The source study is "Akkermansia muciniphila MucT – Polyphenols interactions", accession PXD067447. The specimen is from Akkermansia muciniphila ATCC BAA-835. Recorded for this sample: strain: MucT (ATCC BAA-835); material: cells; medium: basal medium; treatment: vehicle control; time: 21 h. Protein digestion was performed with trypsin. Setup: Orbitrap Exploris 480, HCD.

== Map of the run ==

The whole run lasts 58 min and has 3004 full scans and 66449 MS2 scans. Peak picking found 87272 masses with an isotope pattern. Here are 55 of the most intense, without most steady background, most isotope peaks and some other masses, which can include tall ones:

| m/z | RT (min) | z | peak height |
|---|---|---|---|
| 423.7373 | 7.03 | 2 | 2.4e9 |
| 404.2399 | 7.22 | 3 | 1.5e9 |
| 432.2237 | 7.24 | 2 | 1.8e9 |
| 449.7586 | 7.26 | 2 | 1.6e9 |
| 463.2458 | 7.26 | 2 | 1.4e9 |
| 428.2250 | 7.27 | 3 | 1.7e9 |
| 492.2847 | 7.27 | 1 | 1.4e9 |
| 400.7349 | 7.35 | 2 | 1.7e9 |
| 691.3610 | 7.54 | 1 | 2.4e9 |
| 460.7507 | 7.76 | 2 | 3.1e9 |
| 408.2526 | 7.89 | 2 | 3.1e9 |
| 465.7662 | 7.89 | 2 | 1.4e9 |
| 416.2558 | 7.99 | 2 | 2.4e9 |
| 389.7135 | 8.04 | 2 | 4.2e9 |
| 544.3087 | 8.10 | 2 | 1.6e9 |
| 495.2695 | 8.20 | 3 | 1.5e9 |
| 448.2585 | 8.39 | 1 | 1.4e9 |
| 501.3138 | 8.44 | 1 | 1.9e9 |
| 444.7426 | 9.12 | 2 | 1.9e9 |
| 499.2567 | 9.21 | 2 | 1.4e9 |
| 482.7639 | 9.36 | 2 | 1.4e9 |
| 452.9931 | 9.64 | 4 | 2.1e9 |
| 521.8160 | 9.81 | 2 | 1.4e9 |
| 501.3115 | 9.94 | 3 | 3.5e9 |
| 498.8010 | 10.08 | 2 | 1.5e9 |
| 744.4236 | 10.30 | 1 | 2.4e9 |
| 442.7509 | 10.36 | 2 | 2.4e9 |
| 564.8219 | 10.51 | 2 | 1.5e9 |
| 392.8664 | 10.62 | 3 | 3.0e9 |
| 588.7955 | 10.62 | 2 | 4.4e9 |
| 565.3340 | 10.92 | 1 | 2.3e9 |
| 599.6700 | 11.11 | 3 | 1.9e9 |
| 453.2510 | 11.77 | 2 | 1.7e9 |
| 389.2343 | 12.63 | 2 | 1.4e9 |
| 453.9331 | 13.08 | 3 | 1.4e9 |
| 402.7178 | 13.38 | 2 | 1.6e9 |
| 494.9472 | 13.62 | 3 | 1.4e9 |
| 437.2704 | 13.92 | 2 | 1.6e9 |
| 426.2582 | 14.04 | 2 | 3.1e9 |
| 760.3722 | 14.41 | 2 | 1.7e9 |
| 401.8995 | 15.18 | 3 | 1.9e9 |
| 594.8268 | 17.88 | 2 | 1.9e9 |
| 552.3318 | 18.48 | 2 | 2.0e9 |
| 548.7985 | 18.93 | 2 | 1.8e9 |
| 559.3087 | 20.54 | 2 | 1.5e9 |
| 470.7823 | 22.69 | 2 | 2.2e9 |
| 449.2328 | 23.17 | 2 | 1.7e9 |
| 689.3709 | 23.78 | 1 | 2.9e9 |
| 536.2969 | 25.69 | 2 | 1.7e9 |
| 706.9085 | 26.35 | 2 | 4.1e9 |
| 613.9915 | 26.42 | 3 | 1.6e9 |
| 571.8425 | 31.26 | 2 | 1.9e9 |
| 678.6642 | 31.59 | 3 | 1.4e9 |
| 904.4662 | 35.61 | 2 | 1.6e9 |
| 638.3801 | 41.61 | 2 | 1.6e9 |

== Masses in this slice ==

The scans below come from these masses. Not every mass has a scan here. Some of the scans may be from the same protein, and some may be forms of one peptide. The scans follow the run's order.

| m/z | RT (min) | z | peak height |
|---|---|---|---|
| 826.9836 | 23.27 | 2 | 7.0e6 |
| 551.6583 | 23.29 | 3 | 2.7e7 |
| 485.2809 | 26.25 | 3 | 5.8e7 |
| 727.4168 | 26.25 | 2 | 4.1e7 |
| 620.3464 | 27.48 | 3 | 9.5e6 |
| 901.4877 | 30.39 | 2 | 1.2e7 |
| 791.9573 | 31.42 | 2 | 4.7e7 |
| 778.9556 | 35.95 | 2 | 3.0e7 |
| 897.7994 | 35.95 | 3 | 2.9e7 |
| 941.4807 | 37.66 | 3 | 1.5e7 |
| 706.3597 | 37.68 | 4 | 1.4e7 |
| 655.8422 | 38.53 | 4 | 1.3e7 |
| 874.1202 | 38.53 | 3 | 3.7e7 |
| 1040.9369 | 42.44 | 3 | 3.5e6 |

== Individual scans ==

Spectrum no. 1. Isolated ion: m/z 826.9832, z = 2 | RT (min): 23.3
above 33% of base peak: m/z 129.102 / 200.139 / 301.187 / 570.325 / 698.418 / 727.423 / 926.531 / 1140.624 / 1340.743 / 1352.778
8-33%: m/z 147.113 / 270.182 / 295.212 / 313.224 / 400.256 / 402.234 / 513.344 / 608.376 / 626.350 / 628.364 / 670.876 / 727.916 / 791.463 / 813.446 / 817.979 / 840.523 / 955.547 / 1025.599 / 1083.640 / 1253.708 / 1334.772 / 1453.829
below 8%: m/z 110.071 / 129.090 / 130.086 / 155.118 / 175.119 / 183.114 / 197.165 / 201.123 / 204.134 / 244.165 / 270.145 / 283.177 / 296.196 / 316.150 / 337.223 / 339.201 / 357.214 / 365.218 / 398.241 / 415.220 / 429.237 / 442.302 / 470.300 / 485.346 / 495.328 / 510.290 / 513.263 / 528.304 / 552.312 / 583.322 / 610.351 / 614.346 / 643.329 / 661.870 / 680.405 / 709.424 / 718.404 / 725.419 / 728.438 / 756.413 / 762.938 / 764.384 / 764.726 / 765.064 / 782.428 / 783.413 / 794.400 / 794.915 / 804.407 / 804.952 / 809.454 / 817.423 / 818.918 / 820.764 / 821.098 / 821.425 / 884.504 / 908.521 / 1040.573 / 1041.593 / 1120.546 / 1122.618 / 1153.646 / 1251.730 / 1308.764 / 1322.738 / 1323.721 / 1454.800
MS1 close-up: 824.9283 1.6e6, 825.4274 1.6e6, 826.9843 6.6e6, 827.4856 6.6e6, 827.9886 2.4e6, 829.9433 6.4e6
Proposed peptide: AKISLDVLDKPATPGK
Probability correct: 99%
From: Formate--tetrahydrofolate ligase (fhs, B2UN63)
Peak identities:
129.102 y(1)-H2O
130.086 y(1)-NH3
147.113 y(1)
183.114 b(2)-NH3
200.139 b(2)
201.123 int IS
204.134 y(2)
270.145 int PAT
283.177 y(3)-H2O
295.212 b(3)-H2O
296.196 b(3)-NH3
301.187 y(3)
313.224 b(3)
316.150 int SLD
357.214 int LDK
398.241 int KPAT
400.256 b(4)
402.234 y(4)
415.220 int SLDV
429.237 int ISLD
442.302 int KISL
485.346 a(5)
495.328 b(5)-H2O
513.344 b(5)
552.312 y(6)-H2O
570.325 y(6)
610.351 b(6)-H2O
628.364 b(6)
661.870 y(13)-H2O²⁺
670.876 y(13)²⁺
680.405 y(7)-H2O
698.418 y(7)
709.424 b(7)-H2O
718.404 y(14)-H2O²⁺
725.419 b(14)²⁺
791.463 y(15)²⁺
813.446 y(8)
817.979 precursor-H2O²⁺
840.523 b(8)
908.521 y(9)-H2O
926.531 y(9)
955.547 b(9)
1025.599 y(10)
1083.640 b(10)
1122.618 y(11)-H2O
1140.624 y(11)
1251.730 b(12)
1253.708 y(12)
1322.738 y(13)-H2O
1323.721 y(13)-NH3
1334.772 b(13)-H2O
1340.743 y(13)
1352.778 b(13)
1453.829 y(14)

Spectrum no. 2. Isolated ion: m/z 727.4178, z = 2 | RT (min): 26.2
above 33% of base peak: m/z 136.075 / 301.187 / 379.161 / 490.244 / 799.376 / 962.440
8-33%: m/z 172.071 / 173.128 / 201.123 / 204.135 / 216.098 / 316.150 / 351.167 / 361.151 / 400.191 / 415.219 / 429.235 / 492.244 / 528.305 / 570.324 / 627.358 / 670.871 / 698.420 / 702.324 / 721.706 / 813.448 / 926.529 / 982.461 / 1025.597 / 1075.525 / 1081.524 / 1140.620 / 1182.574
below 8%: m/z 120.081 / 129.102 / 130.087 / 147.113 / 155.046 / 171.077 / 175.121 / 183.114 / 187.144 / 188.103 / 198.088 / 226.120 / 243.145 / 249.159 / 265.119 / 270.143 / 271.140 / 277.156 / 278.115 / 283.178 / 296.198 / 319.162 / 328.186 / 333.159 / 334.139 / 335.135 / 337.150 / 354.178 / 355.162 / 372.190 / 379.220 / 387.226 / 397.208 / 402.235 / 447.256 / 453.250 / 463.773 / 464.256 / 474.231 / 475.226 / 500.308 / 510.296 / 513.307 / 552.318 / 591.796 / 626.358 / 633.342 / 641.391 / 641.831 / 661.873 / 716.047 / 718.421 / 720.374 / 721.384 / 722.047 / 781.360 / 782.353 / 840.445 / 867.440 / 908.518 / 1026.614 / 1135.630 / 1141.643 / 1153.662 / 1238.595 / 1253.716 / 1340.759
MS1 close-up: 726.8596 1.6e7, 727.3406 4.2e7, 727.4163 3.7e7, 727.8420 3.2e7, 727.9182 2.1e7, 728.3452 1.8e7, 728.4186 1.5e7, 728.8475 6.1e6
Compared with scan 1, the neutral mass is about 199.13 Da lighter. The peaks in common include that scan's y(7), y(8), y(9), y(10), y(11), y(12), y(13) and y(13)²⁺. Shifted by that mass: scan 1's b(4) to 201.123 (b(2) here), b(6) to 429.235 (b(4) here), b(8) to 641.391 (b(6) here), b(13) to 1153.662 (b(11) here).
Proposed peptide: ISLDVLDKPATPGK
Probability correct: 99%
From: Formate--tetrahydrofolate ligase (fhs, B2UN63)
Peak identities:
129.102 y(1)-H2O
130.087 y(1)-NH3
147.113 y(1)
173.128 a(2)
183.114 b(2)-H2O
201.123 b(2)
204.135 y(2)
270.143 int PAT
283.178 y(3)-H2O
296.198 b(3)-H2O
301.187 y(3)
316.150 int SLD
328.186 int LDV
402.235 y(4)
415.219 int SLDV
429.235 b(4)
463.773 y(9)²⁺
500.308 a(5)
510.296 b(5)-H2O
513.307 y(10)²⁺
528.305 b(5)
552.318 y(6)-H2O
570.324 y(6)
627.358 y(12)²⁺
641.391 b(6)
661.873 y(13)-H2O²⁺
670.871 y(13)²⁺
698.420 y(7)
718.421 precursor-H2O²⁺
813.448 y(8)
908.518 y(9)-H2O
926.529 y(9)
1025.597 y(10)
1135.630 b(11)-H2O
1140.620 y(11)
1153.662 b(11)
1253.716 y(12)
1340.759 y(13)
Probably co-isolated: NTYIYPPDPSMR (2+, m/z 727.34): b(2) 216.098, b(3) 379.161, y(4) 490.244, b(4) 492.244, y(6) 702.324, y(7) 799.376, y(8) 962.440, y(9) 1075.525, y(10) 1238.595

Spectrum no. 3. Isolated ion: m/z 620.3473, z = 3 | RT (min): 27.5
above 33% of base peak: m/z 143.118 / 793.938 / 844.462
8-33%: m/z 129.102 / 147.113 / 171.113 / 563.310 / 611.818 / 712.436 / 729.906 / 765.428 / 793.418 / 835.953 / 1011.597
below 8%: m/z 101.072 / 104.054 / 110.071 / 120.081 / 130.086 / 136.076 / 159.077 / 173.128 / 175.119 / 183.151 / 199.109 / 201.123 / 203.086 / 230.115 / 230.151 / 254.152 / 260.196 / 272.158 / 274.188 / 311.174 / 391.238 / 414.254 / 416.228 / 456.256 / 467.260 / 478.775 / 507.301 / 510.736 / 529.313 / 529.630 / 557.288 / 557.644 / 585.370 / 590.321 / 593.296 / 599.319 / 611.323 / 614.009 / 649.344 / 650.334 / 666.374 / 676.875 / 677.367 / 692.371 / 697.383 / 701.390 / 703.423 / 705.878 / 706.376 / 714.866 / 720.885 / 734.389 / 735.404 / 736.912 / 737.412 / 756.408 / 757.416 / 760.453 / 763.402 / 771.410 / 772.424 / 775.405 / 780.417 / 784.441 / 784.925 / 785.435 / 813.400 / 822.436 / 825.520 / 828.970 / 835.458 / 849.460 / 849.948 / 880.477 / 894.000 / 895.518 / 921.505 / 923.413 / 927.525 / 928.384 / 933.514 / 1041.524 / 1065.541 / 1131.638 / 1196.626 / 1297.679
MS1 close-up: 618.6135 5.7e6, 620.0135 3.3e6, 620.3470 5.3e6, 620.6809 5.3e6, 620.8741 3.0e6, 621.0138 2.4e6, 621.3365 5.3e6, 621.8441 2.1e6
Proposed peptide: VCLALRQPSMGPVFGRK
Probability correct: 90%
From: Formate--tetrahydrofolate ligase (fhs, B2UN63)
Peak identities:
101.072 imm. Q
104.054 imm. M
120.081 imm. F
129.102 y(1)-H2O
130.086 y(1)-NH3
147.113 y(1)
203.086 b(2)
254.152 y(4)²⁺
507.301 y(4)
676.875 b(13)²⁺
703.423 y(6)
736.912 y(13)²⁺
737.412 y(13)²⁺ isotope
760.453 y(7)
772.424 y(14)²⁺
784.441 b(7)
828.970 y(15)²⁺
880.477 y(16)²⁺
Probably co-isolated: AVTGAGNRPLKSLSDMLK (3+, m/z 620.01): b(2) 171.113, y(2) 260.196, b(3) 272.158, y(3) 391.238, y(5) 593.296, y(6) 706.376, y(8) 921.505, y(10) 1131.638

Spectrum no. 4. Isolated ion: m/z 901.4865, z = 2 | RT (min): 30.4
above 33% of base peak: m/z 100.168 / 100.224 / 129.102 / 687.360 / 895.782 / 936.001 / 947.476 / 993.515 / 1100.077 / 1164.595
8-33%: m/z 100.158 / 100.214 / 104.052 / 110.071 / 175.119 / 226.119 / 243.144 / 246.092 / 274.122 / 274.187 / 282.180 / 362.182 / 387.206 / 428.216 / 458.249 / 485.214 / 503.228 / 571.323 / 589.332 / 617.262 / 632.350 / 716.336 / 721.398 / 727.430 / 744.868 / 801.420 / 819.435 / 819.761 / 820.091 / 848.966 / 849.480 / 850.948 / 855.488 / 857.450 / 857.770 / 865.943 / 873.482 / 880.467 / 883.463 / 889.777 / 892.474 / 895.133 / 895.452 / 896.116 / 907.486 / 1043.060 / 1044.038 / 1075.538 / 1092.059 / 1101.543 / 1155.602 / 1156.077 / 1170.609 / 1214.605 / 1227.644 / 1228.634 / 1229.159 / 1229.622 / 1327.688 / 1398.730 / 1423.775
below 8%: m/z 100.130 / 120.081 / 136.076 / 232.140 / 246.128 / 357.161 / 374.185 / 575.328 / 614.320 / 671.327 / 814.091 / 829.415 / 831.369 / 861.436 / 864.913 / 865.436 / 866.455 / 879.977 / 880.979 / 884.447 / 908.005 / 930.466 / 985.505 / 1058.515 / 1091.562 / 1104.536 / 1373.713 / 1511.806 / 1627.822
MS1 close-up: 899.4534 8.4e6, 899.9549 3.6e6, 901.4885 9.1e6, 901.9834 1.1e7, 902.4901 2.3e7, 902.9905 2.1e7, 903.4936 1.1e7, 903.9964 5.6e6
Proposed peptide: VC(+71.04)LALRQPSMGPVFGR
Probability correct: 75%
Next best: other (25%)
From: Formate--tetrahydrofolate ligase (fhs, B2UN63), if the peptide is right
Peak identities:
104.052 imm. M
120.081 imm. F
175.119 y(1)
232.140 y(2)
246.128 a(2)
274.122 b(2)
362.182 y(3)-NH3
387.206 b(3)
458.249 b(4)
571.323 b(5)
575.328 y(5)
614.320 b(11)²⁺
632.350 y(6)
727.430 b(6)
855.488 b(7)
892.474 precursor-H2O²⁺
947.476 y(9)
1058.515 y(10)-NH3
1075.538 y(10)
1170.609 b(10)
1214.605 y(11)-NH3
1227.644 b(11)
1327.688 y(12)-NH3
1398.730 y(13)-NH3
1511.806 y(14)-NH3

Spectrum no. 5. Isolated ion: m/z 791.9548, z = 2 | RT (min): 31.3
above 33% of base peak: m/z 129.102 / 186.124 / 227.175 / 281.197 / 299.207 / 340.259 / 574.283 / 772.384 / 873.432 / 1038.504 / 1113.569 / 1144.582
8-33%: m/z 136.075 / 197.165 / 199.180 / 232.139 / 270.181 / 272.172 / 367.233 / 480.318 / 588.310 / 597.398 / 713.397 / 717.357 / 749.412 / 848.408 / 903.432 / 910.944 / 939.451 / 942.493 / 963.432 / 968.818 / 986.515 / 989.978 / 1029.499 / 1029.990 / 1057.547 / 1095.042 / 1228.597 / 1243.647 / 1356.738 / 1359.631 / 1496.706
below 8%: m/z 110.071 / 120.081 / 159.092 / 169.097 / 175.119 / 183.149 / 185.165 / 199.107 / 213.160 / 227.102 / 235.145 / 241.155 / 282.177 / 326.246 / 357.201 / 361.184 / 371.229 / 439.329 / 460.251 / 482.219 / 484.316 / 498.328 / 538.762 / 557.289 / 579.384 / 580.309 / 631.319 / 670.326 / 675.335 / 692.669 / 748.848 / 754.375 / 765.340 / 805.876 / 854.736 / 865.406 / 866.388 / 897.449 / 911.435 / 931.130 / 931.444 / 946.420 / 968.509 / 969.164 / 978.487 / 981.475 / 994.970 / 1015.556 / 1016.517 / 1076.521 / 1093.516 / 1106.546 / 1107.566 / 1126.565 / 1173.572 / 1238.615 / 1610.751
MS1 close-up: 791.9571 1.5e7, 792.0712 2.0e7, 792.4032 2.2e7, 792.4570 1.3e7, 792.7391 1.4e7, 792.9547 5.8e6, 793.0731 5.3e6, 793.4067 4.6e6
Proposed peptide: LILVSAITPTPSGEGK
Probability correct: 99%
From: Formate--tetrahydrofolate ligase (fhs, B2UN63)
Peak identities:
129.102 y(1)-H2O
199.180 a(2)
227.175 b(2)
326.246 int ILV
340.259 b(3)
371.229 int LVSA
439.329 b(4)
574.283 y(6)
579.384 b(6)-H2O
597.398 b(6)
675.335 y(7)
754.375 y(8)-H2O
772.384 y(8)
873.432 y(9)
968.509 y(10)-H2O
986.515 y(10)
1057.547 y(11)
1126.565 y(12)-H2O
1144.582 y(12)
1243.647 y(13)
1356.738 y(14)
Probably co-isolated: GKLPTGPINHMDPLWEQVEGR (3+, m/z 792.07): y(1) 175.119, b(2) 186.124, y(2) 232.139, b(3) 299.207, y(3) 361.184, y(4) 460.251, y(5) 588.310, y(6) 717.357, y(7) 903.432, y(8) 1016.517, y(9) 1113.569, y(10) 1228.597, y(11) 1359.631

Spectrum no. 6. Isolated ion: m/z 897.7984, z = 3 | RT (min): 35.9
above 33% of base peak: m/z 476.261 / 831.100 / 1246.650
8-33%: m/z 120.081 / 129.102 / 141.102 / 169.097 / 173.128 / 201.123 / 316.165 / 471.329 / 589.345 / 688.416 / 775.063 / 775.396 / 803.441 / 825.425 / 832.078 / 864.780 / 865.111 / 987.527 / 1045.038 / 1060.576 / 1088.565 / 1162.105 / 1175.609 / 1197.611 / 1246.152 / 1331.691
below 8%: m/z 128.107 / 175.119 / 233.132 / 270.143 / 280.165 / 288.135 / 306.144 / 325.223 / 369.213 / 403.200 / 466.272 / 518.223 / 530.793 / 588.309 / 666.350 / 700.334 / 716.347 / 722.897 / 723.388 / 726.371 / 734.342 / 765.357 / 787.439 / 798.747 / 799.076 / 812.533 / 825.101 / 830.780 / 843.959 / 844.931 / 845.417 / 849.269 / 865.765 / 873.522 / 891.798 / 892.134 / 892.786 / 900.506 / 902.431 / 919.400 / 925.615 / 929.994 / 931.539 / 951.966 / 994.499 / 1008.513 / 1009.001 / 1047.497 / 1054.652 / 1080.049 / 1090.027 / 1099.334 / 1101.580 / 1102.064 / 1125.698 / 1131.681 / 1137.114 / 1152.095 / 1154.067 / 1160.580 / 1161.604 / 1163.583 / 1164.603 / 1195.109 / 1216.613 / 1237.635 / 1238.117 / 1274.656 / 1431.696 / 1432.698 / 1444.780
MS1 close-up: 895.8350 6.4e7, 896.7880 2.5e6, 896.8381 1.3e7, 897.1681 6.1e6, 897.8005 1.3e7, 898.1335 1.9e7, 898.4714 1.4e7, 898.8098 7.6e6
Proposed peptide: VTPAFSDC(+71.04)INKLGVDEKDVIPFGR
Probability correct: 90%
From: Formate--tetrahydrofolate ligase (fhs, B2UN63)
Peak identities:
120.081 imm. F
141.102 int PA-CO
169.097 int PA
173.128 a(2)
175.119 y(1)
201.123 b(2)
270.143 int TPA
280.165 b(3)-H2O
288.135 int AFS-H2O
306.144 int AFS
316.165 int PAF
369.213 b(4)
403.200 int PAFS
466.272 y(8)²⁺
476.261 y(4)
518.223 int PAFSD
530.793 y(9)²⁺
588.309 y(10)²⁺
589.345 y(5)
666.350 y(12)²⁺
688.416 y(6)
700.334 b(7)-H2O
722.897 y(13)²⁺
798.747 y(21)³⁺
799.076 y(21)³⁺ isotope
803.441 y(7)
843.959 y(15)²⁺
864.780 y(23)³⁺
865.111 y(23)³⁺ isotope
891.798 precursor-H2O³⁺
892.134 precursor-NH3³⁺
900.506 y(16)²⁺
931.539 y(8)
987.527 y(17)²⁺
1045.038 y(18)²⁺
1060.576 y(9)
1080.049 y(19)-NH3²⁺
1088.565 y(19)²⁺
1162.105 y(20)²⁺
1175.609 y(10)
1197.611 y(21)²⁺
1237.635 y(22)-NH3²⁺
1246.152 y(22)²⁺
1246.650 y(22)²⁺ isotope
1274.656 y(11)
1331.691 y(12)
1444.780 y(13)

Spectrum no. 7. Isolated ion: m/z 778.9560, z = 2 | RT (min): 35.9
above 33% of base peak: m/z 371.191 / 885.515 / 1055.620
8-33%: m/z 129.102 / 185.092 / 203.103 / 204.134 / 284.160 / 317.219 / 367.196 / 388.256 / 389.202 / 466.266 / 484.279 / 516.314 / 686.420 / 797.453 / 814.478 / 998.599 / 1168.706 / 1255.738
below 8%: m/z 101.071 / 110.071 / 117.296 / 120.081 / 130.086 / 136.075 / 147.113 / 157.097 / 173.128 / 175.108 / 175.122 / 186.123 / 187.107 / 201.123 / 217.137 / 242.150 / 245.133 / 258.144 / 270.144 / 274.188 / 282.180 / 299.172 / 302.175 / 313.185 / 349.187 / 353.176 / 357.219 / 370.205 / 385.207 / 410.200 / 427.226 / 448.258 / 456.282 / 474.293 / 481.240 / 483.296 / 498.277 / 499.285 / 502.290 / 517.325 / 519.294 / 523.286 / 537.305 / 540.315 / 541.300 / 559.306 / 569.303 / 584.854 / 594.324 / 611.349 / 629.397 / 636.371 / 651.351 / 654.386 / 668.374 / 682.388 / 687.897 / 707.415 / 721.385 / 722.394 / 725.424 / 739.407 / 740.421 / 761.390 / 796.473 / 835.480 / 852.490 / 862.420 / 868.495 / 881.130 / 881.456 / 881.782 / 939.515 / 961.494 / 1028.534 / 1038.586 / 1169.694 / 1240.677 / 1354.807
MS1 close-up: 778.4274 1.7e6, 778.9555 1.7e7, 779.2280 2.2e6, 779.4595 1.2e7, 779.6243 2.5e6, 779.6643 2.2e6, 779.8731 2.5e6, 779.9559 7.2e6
Proposed peptide: TTVSIGLAQGLQAIGK
Probability correct: 99%
From: Formate--tetrahydrofolate ligase (fhs, B2UN63)
Peak identities:
101.071 imm. Q
129.102 y(1)-H2O
130.086 y(1)-NH3
147.113 y(1)
173.128 int TV-CO
175.108 a(2)
185.092 b(2)-H2O
186.123 y(2)-H2O
187.107 y(2)-NH3
201.123 int TV
203.103 b(2)
204.134 y(2)
242.150 int LQ
258.144 int SIG
284.160 b(3)-H2O
299.172 int QGL
302.175 b(3)
313.185 int LAQ
317.219 y(3)
370.205 int GLAQ
371.191 b(4)-H2O
388.256 y(4)
389.202 b(4)
474.293 a(5)
484.279 b(5)-H2O
499.285 y(5)-NH3
502.290 b(5)
516.314 y(5)
541.300 b(6)-H2O
559.306 b(6)
584.854 y(12)²⁺
629.397 y(6)
654.386 b(7)-H2O
686.420 y(7)
725.424 b(8)-H2O
797.453 y(8)-NH3
814.478 y(8)
868.495 y(9)-NH3
885.515 y(9)
998.599 y(10)
1038.586 y(11)-NH3
1055.620 y(11)
1168.706 y(12)
1255.738 y(13)
1354.807 y(14)

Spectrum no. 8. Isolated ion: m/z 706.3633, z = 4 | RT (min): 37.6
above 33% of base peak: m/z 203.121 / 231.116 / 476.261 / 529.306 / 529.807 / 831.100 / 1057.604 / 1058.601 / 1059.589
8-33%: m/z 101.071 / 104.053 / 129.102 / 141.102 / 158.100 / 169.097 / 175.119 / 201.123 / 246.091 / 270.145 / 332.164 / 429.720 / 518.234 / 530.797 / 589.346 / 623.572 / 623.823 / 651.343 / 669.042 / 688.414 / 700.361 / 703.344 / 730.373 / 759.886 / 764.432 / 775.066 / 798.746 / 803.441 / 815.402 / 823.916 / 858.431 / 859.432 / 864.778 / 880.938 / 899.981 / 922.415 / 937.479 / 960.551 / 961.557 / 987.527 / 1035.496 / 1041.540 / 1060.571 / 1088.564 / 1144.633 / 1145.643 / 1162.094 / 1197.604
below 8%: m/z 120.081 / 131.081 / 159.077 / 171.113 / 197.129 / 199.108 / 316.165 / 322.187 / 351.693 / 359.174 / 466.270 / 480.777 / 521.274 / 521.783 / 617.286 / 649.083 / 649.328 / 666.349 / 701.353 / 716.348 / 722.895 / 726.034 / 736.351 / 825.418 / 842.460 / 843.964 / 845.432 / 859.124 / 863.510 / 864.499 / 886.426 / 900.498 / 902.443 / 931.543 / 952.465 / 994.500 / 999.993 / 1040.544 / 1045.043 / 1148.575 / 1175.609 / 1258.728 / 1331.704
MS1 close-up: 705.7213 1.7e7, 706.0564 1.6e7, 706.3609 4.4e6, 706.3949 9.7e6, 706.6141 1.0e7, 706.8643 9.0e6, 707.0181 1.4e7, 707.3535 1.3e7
Compared with scan 6, the neutral mass is about 131.05 Da heavier. Shared peaks include scan 6's y(16)²⁺, y(17)²⁺, y(18)²⁺, y(19)²⁺, y(20)²⁺, y(21)²⁺, y(21)³⁺ and y(23)³⁺.
Proposed peptide: MVTPAFSDC(+71.04)INKLGVDEKDVIPFGR
Probability correct: 90%
From: Formate--tetrahydrofolate ligase (fhs, B2UN63)
Peak identities:
104.053 imm. M
120.081 imm. F
175.119 y(1)
203.121 a(2)
231.116 b(2)
270.145 int TPA
316.165 int PAF
332.164 b(3)
466.270 y(8)²⁺
476.261 y(4)
521.783 y(9)-H2O²⁺
530.797 y(9)²⁺
589.346 y(5)
623.572 y(22)⁴⁺
623.823 y(22)⁴⁺ isotope
666.349 y(12)²⁺
688.414 y(6)
716.348 b(7)-H2O
722.895 y(13)²⁺
726.034 y(19)³⁺
775.066 y(20)³⁺
798.746 y(21)³⁺
803.441 y(7)
815.402 b(22)³⁺
831.100 y(22)³⁺
843.964 y(15)²⁺
864.778 y(23)³⁺
900.498 y(16)²⁺
931.543 y(8)
987.527 y(17)²⁺
1045.043 y(18)²⁺
1060.571 y(9)
1088.564 y(19)²⁺
1162.094 y(20)²⁺
1175.609 y(10)
1197.604 y(21)²⁺
1331.704 y(12)

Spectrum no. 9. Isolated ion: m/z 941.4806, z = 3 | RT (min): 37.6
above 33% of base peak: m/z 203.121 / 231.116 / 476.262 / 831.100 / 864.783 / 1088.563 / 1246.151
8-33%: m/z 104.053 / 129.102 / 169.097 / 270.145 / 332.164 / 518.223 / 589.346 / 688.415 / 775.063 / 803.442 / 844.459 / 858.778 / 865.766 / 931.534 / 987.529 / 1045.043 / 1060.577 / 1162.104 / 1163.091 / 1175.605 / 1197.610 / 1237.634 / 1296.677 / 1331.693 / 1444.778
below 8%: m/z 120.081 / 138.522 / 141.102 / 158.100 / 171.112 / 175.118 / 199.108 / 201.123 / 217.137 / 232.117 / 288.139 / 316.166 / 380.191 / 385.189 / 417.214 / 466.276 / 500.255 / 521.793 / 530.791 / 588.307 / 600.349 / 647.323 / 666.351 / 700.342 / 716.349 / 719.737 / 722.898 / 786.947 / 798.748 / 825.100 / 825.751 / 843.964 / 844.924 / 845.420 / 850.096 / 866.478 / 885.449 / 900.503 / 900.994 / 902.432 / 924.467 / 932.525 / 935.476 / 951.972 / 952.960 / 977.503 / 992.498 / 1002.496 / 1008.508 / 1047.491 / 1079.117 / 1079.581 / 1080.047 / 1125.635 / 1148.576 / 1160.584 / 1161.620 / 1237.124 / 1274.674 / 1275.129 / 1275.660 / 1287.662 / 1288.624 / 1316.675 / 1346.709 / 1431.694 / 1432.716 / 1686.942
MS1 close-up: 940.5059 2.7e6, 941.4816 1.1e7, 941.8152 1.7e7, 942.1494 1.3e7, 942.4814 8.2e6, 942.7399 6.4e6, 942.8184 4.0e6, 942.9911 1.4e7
The same neutral mass as scan 8, at another charge and at about the same time. Recurring here: that scan's y(15)²⁺, y(16)²⁺, y(17)²⁺, y(18)²⁺, y(19)²⁺, y(20)²⁺, y(21)²⁺ and y(22)³⁺.
Proposed peptide: MVTPAFSDC(+71.04)INKLGVDEKDVIPFGR
Probability correct: 90%
From: Formate--tetrahydrofolate ligase (fhs, B2UN63)
Peak identities:
104.053 imm. M
120.081 imm. F
141.102 int PA-CO
169.097 int PA
171.112 int LG
175.118 y(1)
199.108 int TP
201.123 int VT
203.121 a(2)
231.116 b(2)
270.145 int TPA
288.139 int C(+71.04)I
316.166 int PAF
332.164 b(3)
417.214 int TPAF
466.276 y(8)²⁺
476.262 y(4)
500.255 b(5)
518.223 int PAFSD
521.793 y(9)-H2O²⁺
530.791 y(9)²⁺
588.307 y(10)²⁺
589.346 y(5)
647.323 b(6)
666.351 y(12)²⁺
688.415 y(6)
716.349 b(7)-H2O
722.898 y(13)²⁺
786.947 y(14)²⁺
803.442 y(7)
831.100 y(22)³⁺
843.964 y(15)²⁺
844.459 y(15)²⁺ isotope
900.503 y(16)²⁺
931.534 y(8)
935.476 precursor-H2O³⁺
987.529 y(17)²⁺
1045.043 y(18)²⁺
1060.577 y(9)
1080.047 y(19)-NH3²⁺
1088.563 y(19)²⁺
1162.104 y(20)²⁺
1175.605 y(10)
1197.610 y(21)²⁺
1237.124 y(22)-H2O²⁺
1237.634 y(22)-NH3²⁺
1246.151 y(22)²⁺
1274.674 y(11)
1287.662 y(23)-H2O²⁺
1296.677 y(23)²⁺
1331.693 y(12)
1444.778 y(13)
1686.942 y(15)

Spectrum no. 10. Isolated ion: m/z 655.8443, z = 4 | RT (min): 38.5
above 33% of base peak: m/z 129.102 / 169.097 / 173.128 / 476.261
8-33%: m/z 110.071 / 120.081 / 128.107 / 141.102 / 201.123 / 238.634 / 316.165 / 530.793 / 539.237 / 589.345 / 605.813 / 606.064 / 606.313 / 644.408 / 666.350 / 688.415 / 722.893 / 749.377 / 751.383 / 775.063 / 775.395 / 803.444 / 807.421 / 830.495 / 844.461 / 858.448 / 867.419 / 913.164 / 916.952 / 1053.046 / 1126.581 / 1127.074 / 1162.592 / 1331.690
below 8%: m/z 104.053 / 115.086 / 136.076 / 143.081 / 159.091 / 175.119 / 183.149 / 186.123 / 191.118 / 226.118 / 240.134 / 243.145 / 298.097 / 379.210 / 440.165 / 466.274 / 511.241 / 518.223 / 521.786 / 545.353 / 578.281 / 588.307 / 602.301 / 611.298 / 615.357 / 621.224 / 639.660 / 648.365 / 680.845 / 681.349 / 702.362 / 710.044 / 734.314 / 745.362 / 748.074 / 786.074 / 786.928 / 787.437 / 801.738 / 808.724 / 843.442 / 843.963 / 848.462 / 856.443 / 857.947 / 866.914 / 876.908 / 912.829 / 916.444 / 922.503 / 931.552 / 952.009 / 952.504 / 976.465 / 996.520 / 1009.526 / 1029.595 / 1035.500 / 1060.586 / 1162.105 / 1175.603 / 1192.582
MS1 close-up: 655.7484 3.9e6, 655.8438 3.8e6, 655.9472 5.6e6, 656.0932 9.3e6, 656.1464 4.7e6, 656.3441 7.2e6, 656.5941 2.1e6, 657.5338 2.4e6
Relative to scan 6, the neutral mass is about 71.03 Da lighter. The peaks in common include scan 6's y(9), y(9)²⁺, y(10), y(10)²⁺, y(12), y(12)²⁺, y(13)²⁺ and y(15)²⁺. Shifted by that mass, divided by the ion's charge: scan 6's y(17)²⁺ to 952.009, y(18)²⁺ to 1009.526, y(19)²⁺ to 1053.046, y(20)²⁺ to 1126.581, y(21)²⁺ to 1162.105.
Proposed peptide: VTPAFSDCINKLGVDEKDVIPFGR
Probability correct: 99%
From: Formate--tetrahydrofolate ligase (fhs, B2UN63)
Peak identities:
120.081 imm. F
141.102 int PA-CO
169.097 int PA
173.128 a(2)
175.119 y(1)
201.123 b(2)
238.634 y(4)²⁺
243.145 int NK
316.165 int PAF
379.210 y(3)
466.274 y(8)²⁺
476.261 y(4)
518.223 int PAFSD
521.786 y(9)-H2O²⁺
530.793 y(9)²⁺
588.307 y(10)²⁺
589.345 y(5)
605.813 y(22)⁴⁺
606.064 y(22)⁴⁺ isotope
606.313 y(22)⁴⁺ 2nd isotope
666.350 y(12)²⁺
688.415 y(6)
702.362 y(19)³⁺
722.893 y(13)²⁺
751.383 y(20)³⁺
775.063 y(21)³⁺
775.395 y(21)³⁺ isotope
803.444 y(7)
807.421 y(22)³⁺
843.963 y(15)²⁺
844.461 y(15)²⁺ isotope
952.009 y(17)²⁺
952.504 y(17)²⁺ isotope
1009.526 y(18)²⁺
1053.046 y(19)²⁺
1060.586 y(9)
1126.581 y(20)²⁺
1127.074 y(20)²⁺ isotope
1162.105 y(21)²⁺
1175.603 y(10)
1331.690 y(12)

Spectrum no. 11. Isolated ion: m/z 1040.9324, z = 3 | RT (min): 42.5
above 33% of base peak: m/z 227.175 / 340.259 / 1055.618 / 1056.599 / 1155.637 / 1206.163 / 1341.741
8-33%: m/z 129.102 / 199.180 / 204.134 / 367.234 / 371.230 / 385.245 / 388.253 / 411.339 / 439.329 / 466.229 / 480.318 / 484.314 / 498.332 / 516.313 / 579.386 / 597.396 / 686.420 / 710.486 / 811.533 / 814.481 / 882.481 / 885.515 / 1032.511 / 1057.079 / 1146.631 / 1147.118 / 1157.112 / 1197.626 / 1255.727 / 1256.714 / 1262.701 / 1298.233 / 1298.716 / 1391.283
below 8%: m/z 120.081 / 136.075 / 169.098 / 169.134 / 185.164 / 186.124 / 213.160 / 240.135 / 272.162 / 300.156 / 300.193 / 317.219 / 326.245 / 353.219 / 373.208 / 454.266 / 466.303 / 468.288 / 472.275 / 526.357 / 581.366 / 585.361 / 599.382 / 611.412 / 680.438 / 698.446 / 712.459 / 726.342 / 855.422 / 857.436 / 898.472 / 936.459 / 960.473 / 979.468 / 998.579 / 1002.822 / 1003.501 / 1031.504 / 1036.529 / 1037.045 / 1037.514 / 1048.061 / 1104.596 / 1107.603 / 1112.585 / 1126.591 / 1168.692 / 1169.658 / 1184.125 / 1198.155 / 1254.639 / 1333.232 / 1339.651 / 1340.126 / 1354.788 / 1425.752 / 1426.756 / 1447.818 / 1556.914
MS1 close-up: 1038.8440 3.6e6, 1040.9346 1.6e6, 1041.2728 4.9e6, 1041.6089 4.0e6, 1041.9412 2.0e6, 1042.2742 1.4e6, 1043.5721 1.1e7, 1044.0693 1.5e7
Relative to scan 5, the neutral mass is about 1537.88 Da heavier. The peaks in common include that scan's b(2), b(3), b(4) and b(6).
Proposed peptide: LILVSAITPTPSGEGKTTVSIGLAQGLQAIGK
Probability correct: 99%
From: Formate--tetrahydrofolate ligase (fhs, B2UN63)
Peak identities:
129.102 y(1)-H2O
185.164 int LV-CO
186.124 y(2)-H2O
199.180 a(2)
204.134 y(2)
213.160 int LV
227.175 b(2)
272.162 int SAI
300.156 int TPT
300.193 y(3)-NH3
317.219 y(3)
326.245 int ILV
340.259 b(3)
371.230 y(4)-NH3
373.208 int SAIT
388.253 y(4)
439.329 b(4)
516.313 y(5)
526.357 b(5)
579.386 b(6)-H2O
597.396 b(6)
686.420 y(7)
710.486 b(7)
811.533 b(8)
814.481 y(8)
885.515 y(9)
1048.061 y(22)-NH3²⁺
1055.618 y(11)
1056.599 y(22)²⁺
1146.631 y(24)-H2O²⁺
1147.118 y(24)-NH3²⁺
1155.637 y(24)²⁺
1168.692 y(12)
1206.163 y(25)²⁺
1255.727 y(13)
1262.701 y(26)²⁺
1298.233 y(27)²⁺
1333.232 y(28)-NH3²⁺
1341.741 y(28)²⁺
1354.788 y(14)
1391.283 y(29)²⁺
1447.818 y(30)²⁺
1556.914 y(16)

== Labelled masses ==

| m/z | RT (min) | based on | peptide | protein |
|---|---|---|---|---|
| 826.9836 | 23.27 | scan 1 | AKISLDVLDKPATPGK | fhs |
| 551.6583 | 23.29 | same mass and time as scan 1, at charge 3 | AKISLDVLDKPATPGK | fhs |
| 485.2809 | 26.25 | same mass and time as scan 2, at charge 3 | ISLDVLDKPATPGK | fhs |
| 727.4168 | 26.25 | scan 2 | ISLDVLDKPATPGK | fhs |
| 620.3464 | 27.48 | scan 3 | VCLALRQPSMGPVFGRK | fhs |
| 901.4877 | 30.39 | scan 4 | VC(+71.04)LALRQPSMGPVFGR (uncertain) | fhs, if the peptide is right |
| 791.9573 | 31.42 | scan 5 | LILVSAITPTPSGEGK | fhs |
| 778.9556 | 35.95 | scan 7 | TTVSIGLAQGLQAIGK | fhs |
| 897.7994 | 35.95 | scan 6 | VTPAFSDC(+71.04)INKLGVDEKDVIPFGR | fhs |
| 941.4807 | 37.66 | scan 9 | MVTPAFSDC(+71.04)INKLGVDEKDVIPFGR | fhs |
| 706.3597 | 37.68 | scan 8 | MVTPAFSDC(+71.04)INKLGVDEKDVIPFGR | fhs |
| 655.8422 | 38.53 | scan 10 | VTPAFSDCINKLGVDEKDVIPFGR | fhs |
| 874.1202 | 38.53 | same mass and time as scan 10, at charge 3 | VTPAFSDCINKLGVDEKDVIPFGR | fhs |
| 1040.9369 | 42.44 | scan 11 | LILVSAITPTPSGEGKTTVSIGLAQGLQAIGK | fhs |

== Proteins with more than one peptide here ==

- Scans 1, 2, 3, 5, 6, 7, 8, 9, 10 and 11: 8 peptides of Formate--tetrahydrofolate ligase (fhs, B2UN63). These scans cover residues 18-42, 45-92 and 94-110 of its 557 residues. Scan 4 may belong here too.